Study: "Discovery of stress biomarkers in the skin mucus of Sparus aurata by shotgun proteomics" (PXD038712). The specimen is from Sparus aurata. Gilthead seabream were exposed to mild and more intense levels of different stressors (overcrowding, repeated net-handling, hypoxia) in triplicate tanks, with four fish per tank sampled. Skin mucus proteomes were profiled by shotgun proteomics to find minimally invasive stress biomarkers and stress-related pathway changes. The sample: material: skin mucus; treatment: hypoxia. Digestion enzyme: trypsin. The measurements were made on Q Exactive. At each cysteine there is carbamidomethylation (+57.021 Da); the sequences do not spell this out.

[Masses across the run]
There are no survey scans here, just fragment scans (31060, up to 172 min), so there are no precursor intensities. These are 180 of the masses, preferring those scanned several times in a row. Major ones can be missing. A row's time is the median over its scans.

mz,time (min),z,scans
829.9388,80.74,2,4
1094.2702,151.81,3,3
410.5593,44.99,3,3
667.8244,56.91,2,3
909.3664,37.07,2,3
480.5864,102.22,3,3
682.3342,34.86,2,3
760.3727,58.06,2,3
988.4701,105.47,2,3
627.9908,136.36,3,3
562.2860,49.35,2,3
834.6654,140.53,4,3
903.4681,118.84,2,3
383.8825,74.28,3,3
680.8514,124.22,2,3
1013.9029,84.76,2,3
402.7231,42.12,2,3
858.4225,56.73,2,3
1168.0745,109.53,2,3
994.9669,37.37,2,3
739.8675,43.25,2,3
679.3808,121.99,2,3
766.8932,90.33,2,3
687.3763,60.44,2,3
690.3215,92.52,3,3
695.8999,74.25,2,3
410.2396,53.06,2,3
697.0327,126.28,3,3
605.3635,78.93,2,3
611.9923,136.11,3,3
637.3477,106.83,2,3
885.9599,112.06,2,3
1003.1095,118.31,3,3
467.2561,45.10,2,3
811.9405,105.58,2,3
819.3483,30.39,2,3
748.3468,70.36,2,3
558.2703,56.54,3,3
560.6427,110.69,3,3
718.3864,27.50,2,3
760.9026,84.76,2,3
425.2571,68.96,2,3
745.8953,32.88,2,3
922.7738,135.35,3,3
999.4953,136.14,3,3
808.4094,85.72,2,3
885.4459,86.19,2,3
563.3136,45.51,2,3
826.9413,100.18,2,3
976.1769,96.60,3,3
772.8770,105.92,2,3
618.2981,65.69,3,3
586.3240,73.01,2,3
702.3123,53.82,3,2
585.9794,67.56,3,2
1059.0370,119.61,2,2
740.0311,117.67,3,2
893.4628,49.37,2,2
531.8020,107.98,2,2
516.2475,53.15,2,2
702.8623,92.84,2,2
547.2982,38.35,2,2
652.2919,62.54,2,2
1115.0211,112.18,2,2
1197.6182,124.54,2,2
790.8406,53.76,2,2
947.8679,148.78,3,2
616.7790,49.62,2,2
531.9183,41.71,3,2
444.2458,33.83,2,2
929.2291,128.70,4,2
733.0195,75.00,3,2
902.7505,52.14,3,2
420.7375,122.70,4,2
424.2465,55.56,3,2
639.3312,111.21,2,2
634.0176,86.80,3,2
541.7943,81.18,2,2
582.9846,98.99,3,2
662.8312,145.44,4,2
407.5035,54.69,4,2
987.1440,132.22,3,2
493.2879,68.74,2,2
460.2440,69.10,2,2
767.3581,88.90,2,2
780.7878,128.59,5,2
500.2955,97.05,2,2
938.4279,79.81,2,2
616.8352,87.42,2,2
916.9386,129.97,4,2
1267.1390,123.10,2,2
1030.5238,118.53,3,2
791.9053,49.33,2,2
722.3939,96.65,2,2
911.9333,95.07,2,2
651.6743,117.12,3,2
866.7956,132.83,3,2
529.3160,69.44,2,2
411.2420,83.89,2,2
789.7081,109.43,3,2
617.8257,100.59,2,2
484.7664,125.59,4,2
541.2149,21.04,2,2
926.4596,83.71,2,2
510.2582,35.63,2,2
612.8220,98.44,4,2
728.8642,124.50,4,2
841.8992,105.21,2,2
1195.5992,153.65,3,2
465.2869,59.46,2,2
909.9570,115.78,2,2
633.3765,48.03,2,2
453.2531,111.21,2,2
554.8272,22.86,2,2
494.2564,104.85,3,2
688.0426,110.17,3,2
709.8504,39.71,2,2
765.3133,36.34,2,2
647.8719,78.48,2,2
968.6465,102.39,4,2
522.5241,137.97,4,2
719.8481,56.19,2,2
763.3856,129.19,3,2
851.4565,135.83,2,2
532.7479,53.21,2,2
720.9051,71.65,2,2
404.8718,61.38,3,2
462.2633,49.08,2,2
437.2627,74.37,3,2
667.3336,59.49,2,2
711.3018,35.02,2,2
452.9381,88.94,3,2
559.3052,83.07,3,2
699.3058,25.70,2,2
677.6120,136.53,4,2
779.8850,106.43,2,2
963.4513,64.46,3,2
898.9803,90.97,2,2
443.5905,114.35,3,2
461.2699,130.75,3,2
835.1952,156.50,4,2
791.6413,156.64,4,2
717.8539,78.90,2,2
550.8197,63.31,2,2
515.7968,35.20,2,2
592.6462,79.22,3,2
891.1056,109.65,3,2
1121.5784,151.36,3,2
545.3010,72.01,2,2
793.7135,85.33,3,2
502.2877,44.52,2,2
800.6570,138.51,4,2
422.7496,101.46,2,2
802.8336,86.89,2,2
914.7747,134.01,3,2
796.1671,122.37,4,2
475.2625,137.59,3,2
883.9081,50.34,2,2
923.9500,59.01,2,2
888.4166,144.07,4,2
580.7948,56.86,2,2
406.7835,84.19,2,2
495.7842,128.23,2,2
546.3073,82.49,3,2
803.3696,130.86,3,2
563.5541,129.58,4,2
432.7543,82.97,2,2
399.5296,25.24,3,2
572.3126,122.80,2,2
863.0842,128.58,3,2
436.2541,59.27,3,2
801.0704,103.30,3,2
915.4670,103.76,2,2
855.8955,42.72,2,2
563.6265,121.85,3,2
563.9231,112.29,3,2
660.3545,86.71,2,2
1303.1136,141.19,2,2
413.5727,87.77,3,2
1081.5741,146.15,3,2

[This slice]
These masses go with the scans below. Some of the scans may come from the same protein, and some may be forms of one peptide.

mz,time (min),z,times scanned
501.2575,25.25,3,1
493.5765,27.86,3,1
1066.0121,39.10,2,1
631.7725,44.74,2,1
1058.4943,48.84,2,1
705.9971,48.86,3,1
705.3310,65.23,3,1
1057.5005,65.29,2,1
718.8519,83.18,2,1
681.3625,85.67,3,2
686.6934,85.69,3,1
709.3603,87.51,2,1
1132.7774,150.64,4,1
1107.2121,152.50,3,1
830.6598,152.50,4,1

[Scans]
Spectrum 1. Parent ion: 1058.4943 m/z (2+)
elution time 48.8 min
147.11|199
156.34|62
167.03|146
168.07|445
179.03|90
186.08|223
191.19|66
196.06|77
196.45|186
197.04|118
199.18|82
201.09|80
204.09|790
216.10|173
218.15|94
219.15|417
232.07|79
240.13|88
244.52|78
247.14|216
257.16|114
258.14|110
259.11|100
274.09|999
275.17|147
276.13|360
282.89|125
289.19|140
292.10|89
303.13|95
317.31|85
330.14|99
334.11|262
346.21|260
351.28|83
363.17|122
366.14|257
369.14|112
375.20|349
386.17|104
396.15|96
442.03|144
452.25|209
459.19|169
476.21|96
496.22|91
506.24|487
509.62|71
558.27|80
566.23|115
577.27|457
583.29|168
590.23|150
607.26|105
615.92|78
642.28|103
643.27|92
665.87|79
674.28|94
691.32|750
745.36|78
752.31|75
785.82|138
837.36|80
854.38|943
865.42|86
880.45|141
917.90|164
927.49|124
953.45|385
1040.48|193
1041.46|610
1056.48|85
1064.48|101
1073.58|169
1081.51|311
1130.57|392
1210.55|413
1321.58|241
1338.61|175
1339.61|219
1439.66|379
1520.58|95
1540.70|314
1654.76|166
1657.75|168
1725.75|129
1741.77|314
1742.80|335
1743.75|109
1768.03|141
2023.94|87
What it could be: {"VFQSNTTQEQVYNACAQK": "near certain"}
Peak labels: y7 854.38 | y6 691.32 | y4 506.24 | y5 577.27 | a2 219.15 | y10 1210.55 | y8 953.45 | y12 1439.66 | b3 375.20 | y13 1540.70 | y15 1741.77 | y9 1081.51 | y3 346.21 | y11-NH3 1321.58 | y11 isotope 1339.61 | b2 247.14 | y1 147.11 | y11 1338.61 | y2 275.17 | internal-FQS 363.17 | y2-H2O 257.16 | y2-NH3 258.14 | internal-QEQ 386.17 | y9-NH3 1064.48 | internal-QSN 330.14 | internal-SNT 303.13 | y6-NH3 674.28 | y7-NH3 837.36 | b5-H2O 558.27

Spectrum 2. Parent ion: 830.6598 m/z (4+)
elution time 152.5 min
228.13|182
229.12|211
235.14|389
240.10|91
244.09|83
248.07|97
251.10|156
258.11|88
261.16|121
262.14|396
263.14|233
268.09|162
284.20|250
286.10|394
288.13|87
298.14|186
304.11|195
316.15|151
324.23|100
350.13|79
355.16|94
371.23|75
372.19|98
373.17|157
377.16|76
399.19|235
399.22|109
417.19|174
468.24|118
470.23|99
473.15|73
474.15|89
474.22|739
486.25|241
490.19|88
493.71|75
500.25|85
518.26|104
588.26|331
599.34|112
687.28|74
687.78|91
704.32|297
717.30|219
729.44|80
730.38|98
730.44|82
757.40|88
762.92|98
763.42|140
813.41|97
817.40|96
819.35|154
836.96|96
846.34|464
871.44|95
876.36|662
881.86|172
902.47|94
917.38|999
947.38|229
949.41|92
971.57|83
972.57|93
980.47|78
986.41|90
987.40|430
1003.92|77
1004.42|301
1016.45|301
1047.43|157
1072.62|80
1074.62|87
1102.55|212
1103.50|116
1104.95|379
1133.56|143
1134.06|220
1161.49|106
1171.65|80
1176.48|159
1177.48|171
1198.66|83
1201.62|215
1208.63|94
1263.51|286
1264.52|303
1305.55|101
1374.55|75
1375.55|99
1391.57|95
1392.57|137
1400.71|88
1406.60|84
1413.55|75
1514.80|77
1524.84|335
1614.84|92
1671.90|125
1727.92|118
What it could be: {"DSTLIMQLLRDNLTLWTSDVQGDGEEQNK": "near certain"}
Peak labels: y8 876.36 | y9-NH3 987.40 | b3-H2O 286.10 | y9 1004.42 | y6 704.32 | b4-H2O 399.19 | b3 304.11 | b4 417.19 | y7 819.35 | y2 261.16 | b15 1727.92 | y10 1103.50 | y4 518.26 | y12 1305.55 | y3-NH3 372.19 | b8 902.47 | b14 1614.84 | y9-H2O 986.41 | b12 1400.71 | internal-WTSD 490.19 | b13^2+ 757.40 | y4-H2O 500.25 | y13 1406.60 | b10 1171.65 | y9-H2O^2+ 493.71 | y6-NH3 687.28

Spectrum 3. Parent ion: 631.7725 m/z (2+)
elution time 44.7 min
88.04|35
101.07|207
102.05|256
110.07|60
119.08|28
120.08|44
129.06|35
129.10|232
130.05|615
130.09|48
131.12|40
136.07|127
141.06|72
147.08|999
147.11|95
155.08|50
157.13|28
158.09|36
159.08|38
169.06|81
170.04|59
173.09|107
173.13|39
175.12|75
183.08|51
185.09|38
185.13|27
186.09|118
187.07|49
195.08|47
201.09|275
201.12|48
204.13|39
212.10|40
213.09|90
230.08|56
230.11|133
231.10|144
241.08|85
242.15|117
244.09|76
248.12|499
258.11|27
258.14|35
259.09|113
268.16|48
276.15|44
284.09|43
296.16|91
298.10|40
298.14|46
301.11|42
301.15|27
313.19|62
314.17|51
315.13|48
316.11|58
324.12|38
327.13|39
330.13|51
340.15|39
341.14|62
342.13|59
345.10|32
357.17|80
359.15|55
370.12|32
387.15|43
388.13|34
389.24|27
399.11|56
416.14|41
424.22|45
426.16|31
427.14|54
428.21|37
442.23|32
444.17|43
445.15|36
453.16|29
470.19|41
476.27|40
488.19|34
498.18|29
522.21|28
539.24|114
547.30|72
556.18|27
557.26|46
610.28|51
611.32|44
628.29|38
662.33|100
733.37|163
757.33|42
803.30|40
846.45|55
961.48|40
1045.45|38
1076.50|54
What it could be: {"EALQDAEEETQ": "near certain"}
Peak labels: y1 147.08 | y1-NH3 130.05 | y2 248.12 | b2 201.09 | a1 102.05 | Imm-Q 101.07 | y2-NH3 231.10 | y2-H2O 230.11 | internal-LQ 242.15 | b5-H2O 539.24 | internal-EE 259.09 | a2 173.09 | b3-H2O 296.16 | internal-EE-H2O 241.08 | internal-LQD 357.17 | internal-QD 244.09 | internal-ALQ 313.19 | internal-DAE 316.11 | y3-H2O 359.15 | b3 314.17 | b2-H2O 183.08 | internal-AEE 330.13 | b6-H2O 610.28 | internal-DA 187.07 | internal-QDA 315.13 | b5 557.26 | b4-H2O 424.22 | internal-QDAE 444.17 | b7 757.33 | internal-DAE-H2O 298.10 | y7-H2O 803.30 | b6 628.29 | internal-DA-CO 159.08 | internal-ALQD 428.21 | internal-DAEE 445.15 | Imm-D 88.04 | y1-H2O 129.06 | internal-EEE 388.13 | y4-H2O 488.19 | internal-EEE-H2O 370.12 | b4 442.23 | internal-AL-CO 157.13 | internal-AL 185.13

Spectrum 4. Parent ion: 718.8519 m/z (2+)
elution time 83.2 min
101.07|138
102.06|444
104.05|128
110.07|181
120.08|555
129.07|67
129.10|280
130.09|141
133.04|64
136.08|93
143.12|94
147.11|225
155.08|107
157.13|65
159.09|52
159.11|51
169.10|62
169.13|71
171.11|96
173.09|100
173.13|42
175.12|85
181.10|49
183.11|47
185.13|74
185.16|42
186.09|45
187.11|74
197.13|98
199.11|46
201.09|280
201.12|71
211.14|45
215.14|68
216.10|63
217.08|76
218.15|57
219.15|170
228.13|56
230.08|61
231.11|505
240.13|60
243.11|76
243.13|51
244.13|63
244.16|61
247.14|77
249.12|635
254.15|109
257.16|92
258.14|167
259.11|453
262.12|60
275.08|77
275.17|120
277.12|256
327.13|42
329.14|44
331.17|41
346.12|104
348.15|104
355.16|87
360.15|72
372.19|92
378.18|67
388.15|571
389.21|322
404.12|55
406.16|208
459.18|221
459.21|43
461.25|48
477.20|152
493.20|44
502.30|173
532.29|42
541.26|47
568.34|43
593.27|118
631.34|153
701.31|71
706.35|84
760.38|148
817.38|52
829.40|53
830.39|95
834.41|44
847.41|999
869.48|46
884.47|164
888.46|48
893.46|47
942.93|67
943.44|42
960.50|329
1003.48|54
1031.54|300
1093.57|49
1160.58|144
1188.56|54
What it could be: {"EFEAISEELNQK": "near certain"}
Peak labels: y7 847.41 | a2 249.12 | b3-H2O 388.15 | Imm-F 120.08 | b2-H2O 259.11 | a1 102.06 | y8 960.50 | y3 389.21 | y9 1031.54 | y1-H2O 129.10 | internal-EA 201.09 | b2 277.12 | y1 147.11 | b4-H2O 459.18 | b3 406.16 | y4 502.30 | y2-NH3 258.14 | y5 631.34 | b4 477.20 | y6 760.38 | y10 1160.58 | y1-NH3 130.09 | Imm-Q 101.07 | y2 275.17 | internal-SEE 346.12 | internal-FEA 348.15 | internal-EA-CO 173.09 | y7-NH3 830.39 | y2-H2O 257.16 | y3-NH3 372.19 | internal-SE 217.08 | internal-NQ 243.11 | internal-AI 185.13 | internal-IS 201.12 | internal-EL-CO 215.14 | internal-AI-CO 157.13 | internal-LN 228.13 | y7-H2O 829.40 | internal-EL 243.13 | internal-IS-H2O 183.11 | internal-ISEE 459.21 | internal-IS-CO 173.13

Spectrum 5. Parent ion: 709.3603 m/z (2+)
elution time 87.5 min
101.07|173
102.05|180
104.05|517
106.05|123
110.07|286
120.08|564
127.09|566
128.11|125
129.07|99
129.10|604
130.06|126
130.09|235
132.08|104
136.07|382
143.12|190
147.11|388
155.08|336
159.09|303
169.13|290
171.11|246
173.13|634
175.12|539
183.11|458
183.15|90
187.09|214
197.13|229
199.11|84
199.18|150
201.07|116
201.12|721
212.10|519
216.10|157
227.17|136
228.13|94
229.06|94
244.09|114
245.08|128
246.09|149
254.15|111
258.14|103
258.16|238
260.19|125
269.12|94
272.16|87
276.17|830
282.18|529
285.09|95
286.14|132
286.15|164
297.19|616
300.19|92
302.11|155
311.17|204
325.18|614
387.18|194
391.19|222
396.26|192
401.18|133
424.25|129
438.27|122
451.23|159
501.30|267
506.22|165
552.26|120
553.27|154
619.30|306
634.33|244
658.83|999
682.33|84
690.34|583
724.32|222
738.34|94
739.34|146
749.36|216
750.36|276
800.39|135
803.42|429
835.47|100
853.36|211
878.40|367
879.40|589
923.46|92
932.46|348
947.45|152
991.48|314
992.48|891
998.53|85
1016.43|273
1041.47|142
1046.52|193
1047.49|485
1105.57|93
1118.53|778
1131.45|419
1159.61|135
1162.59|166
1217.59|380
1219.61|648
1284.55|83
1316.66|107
What it could be: {"VTVADELALDDTR": "near certain"}
Peak labels: y2 276.17 | y10 1118.53 | b2 201.12 | a2 173.13 | y6 690.34 | y1 175.12 | b3-H2O 282.18 | y9 1047.49 | b2-H2O 183.11 | y7 803.42 | y11 1217.59 | y8 932.46 | y5 619.30 | y3 391.19 | internal-TVAD 387.18 | Imm-E 102.05 | y4 506.22 | internal-VAD 286.14 | b3 300.19 | internal-TVA 272.16
Probable co-eluting peptide: VPGGIIEDSCVLR [z=2] - b2 197.13 | b3 254.15 | b4 311.17 | b5 424.25 | y5 634.33 | y6 749.36 | y7 878.40 | y8 991.48

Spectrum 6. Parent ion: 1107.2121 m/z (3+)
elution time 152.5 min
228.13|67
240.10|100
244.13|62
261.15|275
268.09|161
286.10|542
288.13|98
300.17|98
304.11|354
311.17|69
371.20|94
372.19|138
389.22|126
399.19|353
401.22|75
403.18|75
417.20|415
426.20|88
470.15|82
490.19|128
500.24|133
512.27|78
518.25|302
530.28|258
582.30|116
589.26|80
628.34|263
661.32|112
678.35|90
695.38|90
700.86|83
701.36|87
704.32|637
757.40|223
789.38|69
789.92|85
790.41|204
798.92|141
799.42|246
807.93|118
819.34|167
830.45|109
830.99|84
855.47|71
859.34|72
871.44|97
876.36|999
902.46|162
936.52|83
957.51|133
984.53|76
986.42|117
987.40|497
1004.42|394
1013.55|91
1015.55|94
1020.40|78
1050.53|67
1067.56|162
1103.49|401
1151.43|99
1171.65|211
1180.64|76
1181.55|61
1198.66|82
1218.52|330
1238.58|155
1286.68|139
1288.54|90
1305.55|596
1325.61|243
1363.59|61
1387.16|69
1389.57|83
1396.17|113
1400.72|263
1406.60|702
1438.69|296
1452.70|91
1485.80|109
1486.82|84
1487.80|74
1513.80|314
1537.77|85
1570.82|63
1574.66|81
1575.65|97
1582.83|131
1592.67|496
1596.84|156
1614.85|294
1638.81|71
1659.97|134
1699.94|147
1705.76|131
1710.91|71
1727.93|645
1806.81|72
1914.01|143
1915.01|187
Same neutral mass as scan 2, in a different charge state and at about the same time. Recurring here: scan 2's y4, y6, y7, y8, y9, y10, y12 and y13.
What it could be: {"DSTLIMQLLRDNLTLWTSDVQGDGEEQNK": "near certain"}
Peak labels: y8 876.36 | y13 1406.60 | b15 1727.93 | y6 704.32 | y12 1305.55 | b3-H2O 286.10 | y9-NH3 987.40 | y14 1592.67 | b4 417.20 | y10 1103.49 | y9 1004.42 | b3 304.11 | b4-H2O 399.19 | y11 1218.52 | b13 1513.80 | y4 518.25 | b14 1614.85 | y2 261.15 | b12 1400.72 | b5 530.28 | b14-NH3^2+ 799.42 | b13^2+ 757.40 | b10 1171.65 | b16 isotope 1915.01 | y7 819.34 | b8 902.46 | b14-H2O 1596.84 | a15 1699.94 | b16 1914.01 | b14-H2O^2+ 798.92 | b11 1286.68 | y3-NH3 372.19 | b16^2+ 957.51 | y4-H2O 500.24 | y15 1705.76 | internal-WTSD 490.19 | y3 389.22 | b14^2+ 807.93 | y9-H2O 986.42 | b6 661.32 | a13 1485.80 | internal-LW 300.17 | internal-WT 288.13 | y14-NH3 1575.65 | b9 1015.55 | y3-H2O 371.20 | b12^2+ isotope 701.36 | y13-NH3 1389.57 | b12^2+ 700.86 | y14-H2O 1574.66 | b5-H2O 512.27 | internal-TLW 401.22 | internal-TSDV 403.18 | y8-NH3 859.34 | y16 1806.81 | b15-H2O^2+ 855.47 | b15-NH3 1710.91 | b7 789.38 | y24-NH3^2+ 1387.16 | internal-NL 228.13 | y2-NH3 244.13
Probable co-eluting peptide: DLYANTVLSGGTTMYPGIADR [z=2] - y6 628.34 | y11 1181.55 | y12 1238.58 | y13 1325.61 | y14 1438.69 | y15 1537.77 | y16 1638.81

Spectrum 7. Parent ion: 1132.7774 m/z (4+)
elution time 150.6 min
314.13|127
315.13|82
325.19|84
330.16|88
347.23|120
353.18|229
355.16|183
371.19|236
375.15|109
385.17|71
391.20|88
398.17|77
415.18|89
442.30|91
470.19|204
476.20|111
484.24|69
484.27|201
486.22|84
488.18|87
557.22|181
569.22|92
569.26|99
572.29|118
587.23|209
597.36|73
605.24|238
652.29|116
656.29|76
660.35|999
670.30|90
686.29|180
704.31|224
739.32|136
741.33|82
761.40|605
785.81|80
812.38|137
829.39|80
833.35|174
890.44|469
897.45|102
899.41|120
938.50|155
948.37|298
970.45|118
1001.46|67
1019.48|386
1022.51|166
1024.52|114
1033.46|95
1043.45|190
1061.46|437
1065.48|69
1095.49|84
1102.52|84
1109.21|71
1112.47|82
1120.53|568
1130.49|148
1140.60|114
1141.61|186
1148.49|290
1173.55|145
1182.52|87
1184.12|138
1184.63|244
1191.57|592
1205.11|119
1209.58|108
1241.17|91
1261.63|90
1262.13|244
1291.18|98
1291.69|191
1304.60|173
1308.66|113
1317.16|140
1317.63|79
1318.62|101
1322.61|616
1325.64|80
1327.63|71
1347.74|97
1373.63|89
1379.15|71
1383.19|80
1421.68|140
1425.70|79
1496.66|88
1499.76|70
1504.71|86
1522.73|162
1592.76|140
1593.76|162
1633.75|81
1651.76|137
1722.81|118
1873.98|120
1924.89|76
What it could be: not identified

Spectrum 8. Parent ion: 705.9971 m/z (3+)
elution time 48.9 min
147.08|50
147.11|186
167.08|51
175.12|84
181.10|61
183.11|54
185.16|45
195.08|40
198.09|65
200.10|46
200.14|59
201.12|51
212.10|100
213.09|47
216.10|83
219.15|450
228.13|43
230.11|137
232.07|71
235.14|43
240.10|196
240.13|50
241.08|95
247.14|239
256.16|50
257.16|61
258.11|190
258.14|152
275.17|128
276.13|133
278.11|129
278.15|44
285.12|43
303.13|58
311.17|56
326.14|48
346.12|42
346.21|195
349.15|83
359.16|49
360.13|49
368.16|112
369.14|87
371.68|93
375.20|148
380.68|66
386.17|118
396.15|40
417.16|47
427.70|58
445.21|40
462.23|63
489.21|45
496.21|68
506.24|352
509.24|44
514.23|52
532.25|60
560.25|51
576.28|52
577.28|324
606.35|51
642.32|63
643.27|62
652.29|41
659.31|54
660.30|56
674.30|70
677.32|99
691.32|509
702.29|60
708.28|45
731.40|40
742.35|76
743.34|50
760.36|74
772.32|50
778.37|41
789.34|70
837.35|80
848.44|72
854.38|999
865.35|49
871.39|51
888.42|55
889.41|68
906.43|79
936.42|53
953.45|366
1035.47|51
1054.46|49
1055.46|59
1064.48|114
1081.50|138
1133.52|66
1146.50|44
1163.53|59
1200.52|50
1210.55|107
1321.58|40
Same neutral mass as scan 1, in a different charge state and at about the same time. Recurring here: that scan's y3, y4, y5, y6, y7, y8, y9 and y10.
What it could be: {"VFQSNTTQEQVYNACAQK": "near certain"}
Peak labels: y7 854.38 | y6 691.32 | a2 219.15 | y8 953.45 | y4 506.24 | y5 577.28 | b2 247.14 | internal-QE-H2O 240.10 | y3 346.21 | internal-QE 258.11 | y1 147.11 | y2-NH3 258.14 | b3 375.20 | y9 1081.50 | internal-TQ 230.11 | internal-FQ 276.13 | internal-YN 278.11 | y2 275.17 | internal-QEQ 386.17 | y9-NH3 1064.48 | internal-QEQ-H2O 368.16 | y10 1210.55 | internal-TQ-H2O 212.10 | b6 677.32 | internal-QS 216.10 | internal-YNA 349.15 | y7-NH3 837.35 | b8 906.43 | b7-H2O 760.36 | internal-AC 232.07 | y6-NH3 674.30 | b8-NH3 889.41 | internal-QS-H2O 198.09 | b4 462.23 | y2-H2O 257.16 | internal-QV-CO 200.14 | b10 1163.53 | internal-SNT 303.13 | y7^2+ 427.70 | b6-NH3 660.30 | b8-H2O 888.42 | b6-H2O 659.31 | y8-NH3 936.42 | b5 576.28 | y15^2+ 871.39 | b9 1035.47 | y5-NH3 560.25 | internal-CAQ 360.13 | internal-TQE 359.16 | internal-NACA 417.16 | internal-AQ 200.10 | y4-NH3 489.21 | b10-NH3 1146.50 | internal-SNT-H2O 285.12 | internal-QV 228.13 | internal-NAC 346.12 | b7 778.37 | b4-NH3 445.21 | y11-NH3 1321.58

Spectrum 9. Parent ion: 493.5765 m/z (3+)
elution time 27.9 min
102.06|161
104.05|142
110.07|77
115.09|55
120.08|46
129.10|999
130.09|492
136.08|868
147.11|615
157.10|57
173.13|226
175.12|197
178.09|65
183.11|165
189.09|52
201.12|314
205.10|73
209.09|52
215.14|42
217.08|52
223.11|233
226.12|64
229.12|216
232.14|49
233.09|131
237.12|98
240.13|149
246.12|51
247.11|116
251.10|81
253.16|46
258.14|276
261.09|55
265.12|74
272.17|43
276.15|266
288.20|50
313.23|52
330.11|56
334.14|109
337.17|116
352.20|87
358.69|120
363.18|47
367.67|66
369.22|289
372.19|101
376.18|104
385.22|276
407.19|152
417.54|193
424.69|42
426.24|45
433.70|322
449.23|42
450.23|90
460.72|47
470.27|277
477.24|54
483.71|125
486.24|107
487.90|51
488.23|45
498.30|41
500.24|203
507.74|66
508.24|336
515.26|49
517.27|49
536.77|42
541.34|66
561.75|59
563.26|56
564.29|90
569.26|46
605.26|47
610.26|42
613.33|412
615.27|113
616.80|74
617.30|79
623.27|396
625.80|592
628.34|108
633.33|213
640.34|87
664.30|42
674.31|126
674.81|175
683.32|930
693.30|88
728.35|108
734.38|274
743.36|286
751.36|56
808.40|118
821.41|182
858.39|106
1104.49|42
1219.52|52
What it could be: {"LDLRDDKDTMEK": "near certain"}
Peak labels: y1-H2O 129.10 | y11^2+ 683.32 | y1 147.11 | y10^2+ 625.80 | y1-NH3 130.09 | b5 613.33 | y5 623.27 | y4 508.24 | y7^2+ 433.70 | a2 201.12 | y2-H2O 258.14 | internal-DLR 385.22 | y2 276.15 | b2 229.12 | internal-DLRD 500.24 | y10^3+ 417.54 | y11-NH3^2+ 674.81 | Imm-E 102.06 | y3 407.19 | Imm-M 104.05 | internal-TM 233.09 | y11-H2O^2+ 674.31 | b6 728.35 | b8^2+ 486.24 | y6^2+ 376.18 | y10-NH3^2+ 617.30 | y10-H2O^2+ 616.80 | internal-TM-CO 205.10 | y6-NH3^2+ 367.67 | y6 751.36 | internal-ME 261.09 | b8-H2O^2+ 477.24 | internal-DT 217.08 | internal-DT-CO 189.09 | parent-NH3^3+ 487.90 | internal-RDDK 515.26 | y5-H2O 605.26 | y9^2+ 569.26 | y7-H2O^2+ 424.69 | b9^2+ 536.77 | b4 498.30

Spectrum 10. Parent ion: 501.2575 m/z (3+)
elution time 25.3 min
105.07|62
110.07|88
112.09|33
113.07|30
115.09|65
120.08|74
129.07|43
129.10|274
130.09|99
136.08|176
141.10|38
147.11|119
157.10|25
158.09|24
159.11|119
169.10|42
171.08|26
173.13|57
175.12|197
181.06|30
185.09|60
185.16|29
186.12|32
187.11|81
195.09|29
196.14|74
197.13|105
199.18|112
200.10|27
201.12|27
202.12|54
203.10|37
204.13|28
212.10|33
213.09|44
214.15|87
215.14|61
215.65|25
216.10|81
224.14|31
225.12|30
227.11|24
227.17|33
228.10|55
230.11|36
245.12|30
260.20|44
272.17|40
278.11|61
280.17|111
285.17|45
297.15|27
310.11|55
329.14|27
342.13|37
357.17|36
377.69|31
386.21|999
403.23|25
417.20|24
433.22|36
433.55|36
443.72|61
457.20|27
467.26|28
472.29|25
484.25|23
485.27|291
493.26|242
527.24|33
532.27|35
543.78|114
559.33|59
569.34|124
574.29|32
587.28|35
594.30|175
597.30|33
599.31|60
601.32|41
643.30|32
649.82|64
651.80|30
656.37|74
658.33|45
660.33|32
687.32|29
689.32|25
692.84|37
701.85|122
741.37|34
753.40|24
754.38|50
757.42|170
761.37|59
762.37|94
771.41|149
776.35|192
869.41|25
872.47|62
What it could be: {"VSQTTVDPDEVRR": "near certain"}
Peak labels: y6^2+ 386.21 | y8^2+ 493.26 | y1 175.12 | y10^2+ 594.30 | y6 771.41 | y12^2+ 701.85 | a2 159.11 | y9^2+ 543.78 | y4^2+ 280.17 | b2 187.11 | y11-NH3^2+ 649.82 | y7^2+ 443.72 | y4 559.33 | y6-NH3 754.38 | y11^2+ 658.33 | b2-H2O 169.10 | y12-H2O^2+ 692.84 | internal-PDE 342.13 | Imm-R-NH3 112.09 | internal-PDEVR 597.30 | y6-NH3^2+ 377.69 | b3-H2O 297.15 | y3^2+ 215.65 | y7-NH3 869.41 | y6-H2O 753.40 | y1-NH3 158.09 | internal-TTVD 417.20 | y8-H2O^2+ 484.25

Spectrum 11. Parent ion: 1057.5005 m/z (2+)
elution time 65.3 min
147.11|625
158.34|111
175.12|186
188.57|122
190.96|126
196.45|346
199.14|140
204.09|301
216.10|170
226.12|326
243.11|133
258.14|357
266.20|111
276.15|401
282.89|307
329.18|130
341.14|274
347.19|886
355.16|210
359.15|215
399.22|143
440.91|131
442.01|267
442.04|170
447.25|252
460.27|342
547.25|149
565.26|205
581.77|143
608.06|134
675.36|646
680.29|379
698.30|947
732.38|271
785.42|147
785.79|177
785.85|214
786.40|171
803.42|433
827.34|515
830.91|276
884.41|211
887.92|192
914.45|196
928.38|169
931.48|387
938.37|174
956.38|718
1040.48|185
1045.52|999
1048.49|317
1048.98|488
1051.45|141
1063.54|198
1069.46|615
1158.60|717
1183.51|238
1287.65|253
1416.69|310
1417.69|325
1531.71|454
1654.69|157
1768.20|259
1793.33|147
What it could be: {"[Gln->pyro-Glu]-QLDDKDEEINQQSQLAEK": "near certain"}
Peak labels: y9 1045.52 | b6 698.30 | y3 347.19 | b8 956.38 | y10 1158.60 | y6 675.36 | y1 147.11 | b9 1069.46 | b7 827.34 | parent-NH3^2+ 1048.98 | y13 1531.71 | y7 803.42 | y2 276.15 | y8 931.48 | b6-H2O 680.29 | y2-H2O 258.14 | y4 460.27 | y12 isotope 1417.69 | parent-H2O^2+ 1048.49 | y12 1416.69 | y11 1287.65 | b10 1183.51 | internal-DDK 359.15 | b15^2+ 884.41 | b5-H2O 565.26 | y8-NH3 914.45 | y15^2+ 887.92 | b8-H2O 938.37 | y7-NH3 786.40 | internal-QS 216.10 | a8 928.38 | b9-H2O 1051.45 | internal-NQ 243.11 | y3-H2O 329.18

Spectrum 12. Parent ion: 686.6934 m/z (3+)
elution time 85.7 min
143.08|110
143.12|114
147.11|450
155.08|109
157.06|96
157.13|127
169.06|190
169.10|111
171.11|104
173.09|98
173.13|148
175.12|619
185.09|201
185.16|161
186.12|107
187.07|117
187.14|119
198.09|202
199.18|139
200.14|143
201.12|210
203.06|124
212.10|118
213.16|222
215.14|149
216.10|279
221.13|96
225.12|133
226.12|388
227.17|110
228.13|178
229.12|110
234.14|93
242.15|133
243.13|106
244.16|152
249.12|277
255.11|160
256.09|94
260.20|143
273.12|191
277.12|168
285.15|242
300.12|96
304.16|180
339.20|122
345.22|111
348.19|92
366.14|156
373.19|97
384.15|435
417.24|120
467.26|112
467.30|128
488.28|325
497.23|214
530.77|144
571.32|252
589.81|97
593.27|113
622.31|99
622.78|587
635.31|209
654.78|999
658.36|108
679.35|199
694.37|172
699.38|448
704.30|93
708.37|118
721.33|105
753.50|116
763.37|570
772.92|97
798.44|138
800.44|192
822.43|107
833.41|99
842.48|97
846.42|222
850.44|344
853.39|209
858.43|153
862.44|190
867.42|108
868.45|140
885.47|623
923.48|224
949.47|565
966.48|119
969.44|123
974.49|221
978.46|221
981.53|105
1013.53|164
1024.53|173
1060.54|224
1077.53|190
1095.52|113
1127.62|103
What it could be: {"EGSQLKPQIQSVQM[Oxidation]AIER": "near certain"}
Peak labels: y8-CH4SO 885.47 | y1 175.12 | y6 763.37 | y8 949.47 | y6-CH4SO 699.38 | b4-H2O 384.15 | b8-H2O 850.44 | y4 488.28 | y5-CH4SO 571.32 | b5-H2O 497.23 | y5 635.31 | internal-GSQ 273.12 | b2-H2O 169.06 | y7 862.44 | y9 1077.53 | y2 304.16 | y9-CH4SO 1013.53 | internal-GSQ-H2O 255.11 | b8 868.45 | y7-CH4SO 798.44 | internal-QLKP 467.30 | internal-PQI 339.20 | y3 417.24 | y12^2+ 708.37 | b2 187.07 | internal-PQIQ 467.26 | b9 981.53 | b11-H2O^2+ 589.81 | y6-H2O^2+ 373.19 | b3-H2O 256.09

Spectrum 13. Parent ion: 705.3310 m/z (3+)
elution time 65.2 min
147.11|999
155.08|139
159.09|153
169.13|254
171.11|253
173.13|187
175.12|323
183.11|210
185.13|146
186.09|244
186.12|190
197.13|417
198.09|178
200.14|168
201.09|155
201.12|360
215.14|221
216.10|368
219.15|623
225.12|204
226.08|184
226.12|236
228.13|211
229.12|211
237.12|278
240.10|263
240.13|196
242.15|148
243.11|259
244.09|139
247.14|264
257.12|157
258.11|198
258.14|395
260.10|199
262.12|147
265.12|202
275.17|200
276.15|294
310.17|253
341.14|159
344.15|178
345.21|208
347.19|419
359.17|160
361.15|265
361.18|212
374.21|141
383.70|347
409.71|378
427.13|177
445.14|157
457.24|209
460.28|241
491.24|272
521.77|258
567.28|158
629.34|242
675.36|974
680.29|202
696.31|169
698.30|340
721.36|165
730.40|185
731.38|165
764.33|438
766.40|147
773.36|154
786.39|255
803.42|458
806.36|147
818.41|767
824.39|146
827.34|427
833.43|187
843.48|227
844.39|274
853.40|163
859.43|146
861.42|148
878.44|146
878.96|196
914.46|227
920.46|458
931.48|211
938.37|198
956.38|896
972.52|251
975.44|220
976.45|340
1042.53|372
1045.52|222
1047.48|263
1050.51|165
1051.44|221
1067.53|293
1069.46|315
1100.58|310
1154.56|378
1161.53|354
The same neutral mass as scan 11, at another charge and at about the same time. Recurring here: that scan's y1, y2, y3, y4, y6, y7, y8 and y9.
What it could be: {"[Gln->pyro-Glu]-QLDDKDEEINQQSQLAEK": "near certain"}
Peak labels: y1 147.11 | y6 675.36 | b8 956.38 | y7 803.42 | b7 827.34 | y3 347.19 | a2 197.13 | y2-H2O 258.14 | b6 698.30 | b9 1069.46 | y2 276.15 | y7-NH3 786.39 | y4 460.28 | y8-NH3 914.46 | y9 1045.52 | b17-H2O^2+ 975.44 | y8 931.48 | y8-H2O^2+ 457.24 | b2 225.12 | b6-H2O 680.29 | b8-H2O 938.37
Probable co-eluting peptide: GAQSFSTQLGQMR [z=2] - y1 175.12 | b3 257.12 | b4 344.15 | y4 491.24 | y7 833.43 | y8 920.46 | y9 1067.53 | y10 1154.56

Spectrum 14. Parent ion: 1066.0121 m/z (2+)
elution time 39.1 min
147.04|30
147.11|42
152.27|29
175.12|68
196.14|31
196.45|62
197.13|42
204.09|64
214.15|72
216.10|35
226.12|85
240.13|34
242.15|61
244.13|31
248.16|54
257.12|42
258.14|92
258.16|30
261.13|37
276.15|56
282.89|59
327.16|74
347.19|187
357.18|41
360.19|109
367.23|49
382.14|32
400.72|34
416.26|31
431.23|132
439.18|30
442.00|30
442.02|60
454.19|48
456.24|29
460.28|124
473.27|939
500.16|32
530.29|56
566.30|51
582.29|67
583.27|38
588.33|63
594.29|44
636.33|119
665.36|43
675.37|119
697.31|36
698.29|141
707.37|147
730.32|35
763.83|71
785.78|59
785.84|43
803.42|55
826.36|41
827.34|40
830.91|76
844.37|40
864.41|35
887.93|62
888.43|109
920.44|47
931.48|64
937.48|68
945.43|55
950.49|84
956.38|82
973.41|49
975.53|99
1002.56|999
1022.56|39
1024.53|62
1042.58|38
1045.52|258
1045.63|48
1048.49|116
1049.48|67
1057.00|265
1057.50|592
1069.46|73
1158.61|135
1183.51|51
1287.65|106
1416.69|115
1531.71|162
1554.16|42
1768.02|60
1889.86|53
Against scan 11, this peptide measures about 17.02 Da heavier. Recurring here: that scan's y7, y8, y9, y10, y11, y12, y13 and y15^2+. Shifted by that mass: scan 11's b7 to 844.37, b8 to 973.41.
What it could be: {"QLDDKDEEINQQSQLAEK": "near certain"}
Peak labels: parent-NH3^2+ 1057.50 | parent-H2O^2+ 1057.00 | y9 1045.52 | y3 347.19 | y13 1531.71 | b6-NH3 698.29 | y10 1158.61 | y4 460.28 | y6 675.37 | y12 1416.69 | y15^2+ isotope 888.43 | y11 1287.65 | y2-H2O 258.14 | b8-NH3 956.38 | b9-NH3 1069.46 | a2 214.15 | b13-NH3^2+ 763.83 | b5-H2O 582.29 | y8 931.48 | y5 588.33 | y15^2+ 887.93 | b2 242.15 | y2 276.15 | y7 803.42 | y16^2+ 945.43 | y16 1889.86 | b10-NH3 1183.51 | b8 973.41 | b4-H2O 454.19 | internal-QQ 257.12 | y1 147.11 | b7-H2O 826.36 | b3 357.18 | b7 844.37 | b7-NH3 827.34 | b5-NH3 583.27 | b6-H2O 697.31 | internal-QS 216.10 | internal-DK 244.13

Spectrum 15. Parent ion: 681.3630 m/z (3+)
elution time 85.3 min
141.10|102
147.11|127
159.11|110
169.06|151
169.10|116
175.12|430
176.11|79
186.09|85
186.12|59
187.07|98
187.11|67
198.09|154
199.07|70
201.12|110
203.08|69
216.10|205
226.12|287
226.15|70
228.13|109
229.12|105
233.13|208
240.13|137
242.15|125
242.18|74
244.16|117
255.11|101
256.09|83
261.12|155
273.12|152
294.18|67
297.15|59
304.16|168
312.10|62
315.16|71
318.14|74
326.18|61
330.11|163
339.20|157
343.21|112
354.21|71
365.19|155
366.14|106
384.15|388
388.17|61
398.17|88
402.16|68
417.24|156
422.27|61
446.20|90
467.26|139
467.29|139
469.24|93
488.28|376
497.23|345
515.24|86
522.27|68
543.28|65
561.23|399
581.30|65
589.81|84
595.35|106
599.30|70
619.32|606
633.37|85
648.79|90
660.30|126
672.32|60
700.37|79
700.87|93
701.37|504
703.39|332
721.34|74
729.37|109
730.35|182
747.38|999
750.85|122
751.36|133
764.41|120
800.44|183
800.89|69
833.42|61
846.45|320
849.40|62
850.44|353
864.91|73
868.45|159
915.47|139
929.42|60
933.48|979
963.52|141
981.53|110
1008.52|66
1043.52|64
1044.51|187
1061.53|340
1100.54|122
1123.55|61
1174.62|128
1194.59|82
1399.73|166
Against scan 12, this peptide measures about 15.99 Da lighter. Shared peaks include scan 12's b2, b8, b9, y1, y2, y3 and y4. Shifted by that mass: scan 12's y5 to 619.32, y6 to 747.38, y7 to 846.45, y8 to 933.48, y9 to 1061.53.
What it could be: {"EGSQLKPQIQSVQMAIER": "near certain"}
Peak labels: y6 747.38 | y8 933.48 | y5 619.32 | y1 175.12 | b4-H2O 384.15 | y4 488.28 | b8-H2O 850.44 | b5-H2O 497.23 | y9 1061.53 | y7 846.45 | internal-PQ 226.12 | internal-SQ 216.10 | y9-NH3 1044.51 | y6-NH3 730.35 | y2 304.16 | y12 1399.73 | b8 868.45 | internal-PQI 339.20 | y3 417.24 | y6-H2O^2+ 365.19 | internal-SQ-H2O 198.09 | internal-GSQ 273.12 | b2-H2O 169.06 | b9-H2O 963.52 | y8-H2O 915.47 | internal-PQIQ 467.26 | internal-QLKP 467.29 | y10 1174.62 | internal-QL 242.15 | y13^2+ 764.41 | internal-SV-H2O 169.10 | b9 981.53 | internal-SV-CO 159.11 | y6-H2O 729.37 | internal-VQ 228.13 | internal-GSQ-H2O 255.11 | b2 187.07 | y12^2+ isotope 700.87 | internal-SVQM 446.20 | b5 515.24 | b11-H2O^2+ 589.81 | b3-H2O 256.09 | y12^2+ 700.37 | internal-LK 242.18 | internal-QSV 315.16 | internal-KPQ 354.21 | internal-KP 226.15 | internal-MA 203.08 | b4 402.16 | y9-H2O^2+ 522.27 | internal-SV 187.11 | y9-H2O 1043.52 | internal-QSV-H2O 297.15

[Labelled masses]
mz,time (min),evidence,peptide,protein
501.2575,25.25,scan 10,VSQTTVDPDEVRR,COQ3
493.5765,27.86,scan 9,LDLRDDKDTMEK,RAC1
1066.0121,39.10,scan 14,QLDDKDEEINQQSQLAEK,KIF5B
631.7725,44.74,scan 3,EALQDAEEETQ,14-3-3 protein epsilon (A0A671W001)
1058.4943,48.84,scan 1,VFQSNTTQEQVYNACAQK,KIF5B
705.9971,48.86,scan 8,VFQSNTTQEQVYNACAQK,KIF5B
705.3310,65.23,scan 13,[Gln->pyro-Glu]-QLDDKDEEINQQSQLAEK,KIF5B
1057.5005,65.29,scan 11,[Gln->pyro-Glu]-QLDDKDEEINQQSQLAEK,KIF5B
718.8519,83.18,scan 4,EFEAISEELNQK,KIF5B
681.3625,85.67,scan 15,EGSQLKPQIQSVQMAIER,SNU13
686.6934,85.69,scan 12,EGSQLKPQIQSVQM[Oxidation]AIER,SNU13
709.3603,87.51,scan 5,VTVADELALDDTR,sart1
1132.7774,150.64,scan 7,unknown,-
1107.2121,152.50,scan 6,DSTLIMQLLRDNLTLWTSDVQGDGEEQNK,14-3-3 protein epsilon (A0A671W001)
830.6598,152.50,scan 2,DSTLIMQLLRDNLTLWTSDVQGDGEEQNK,14-3-3 protein epsilon (A0A671W001)

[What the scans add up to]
- Scans 1, 4, 8, 11, 13 and 14: 3 peptides of Kinesin-like protein (KIF5B, A0A671WMP3). These scans cover residues 51-68, 429-446 and 513-524 of its 963 residues.
- Scans 2, 3 and 6: 2 peptides of 14-3-3 protein epsilon (LOC115593449, A0A671W001). These scans cover residues 217-256 of its 256 residues.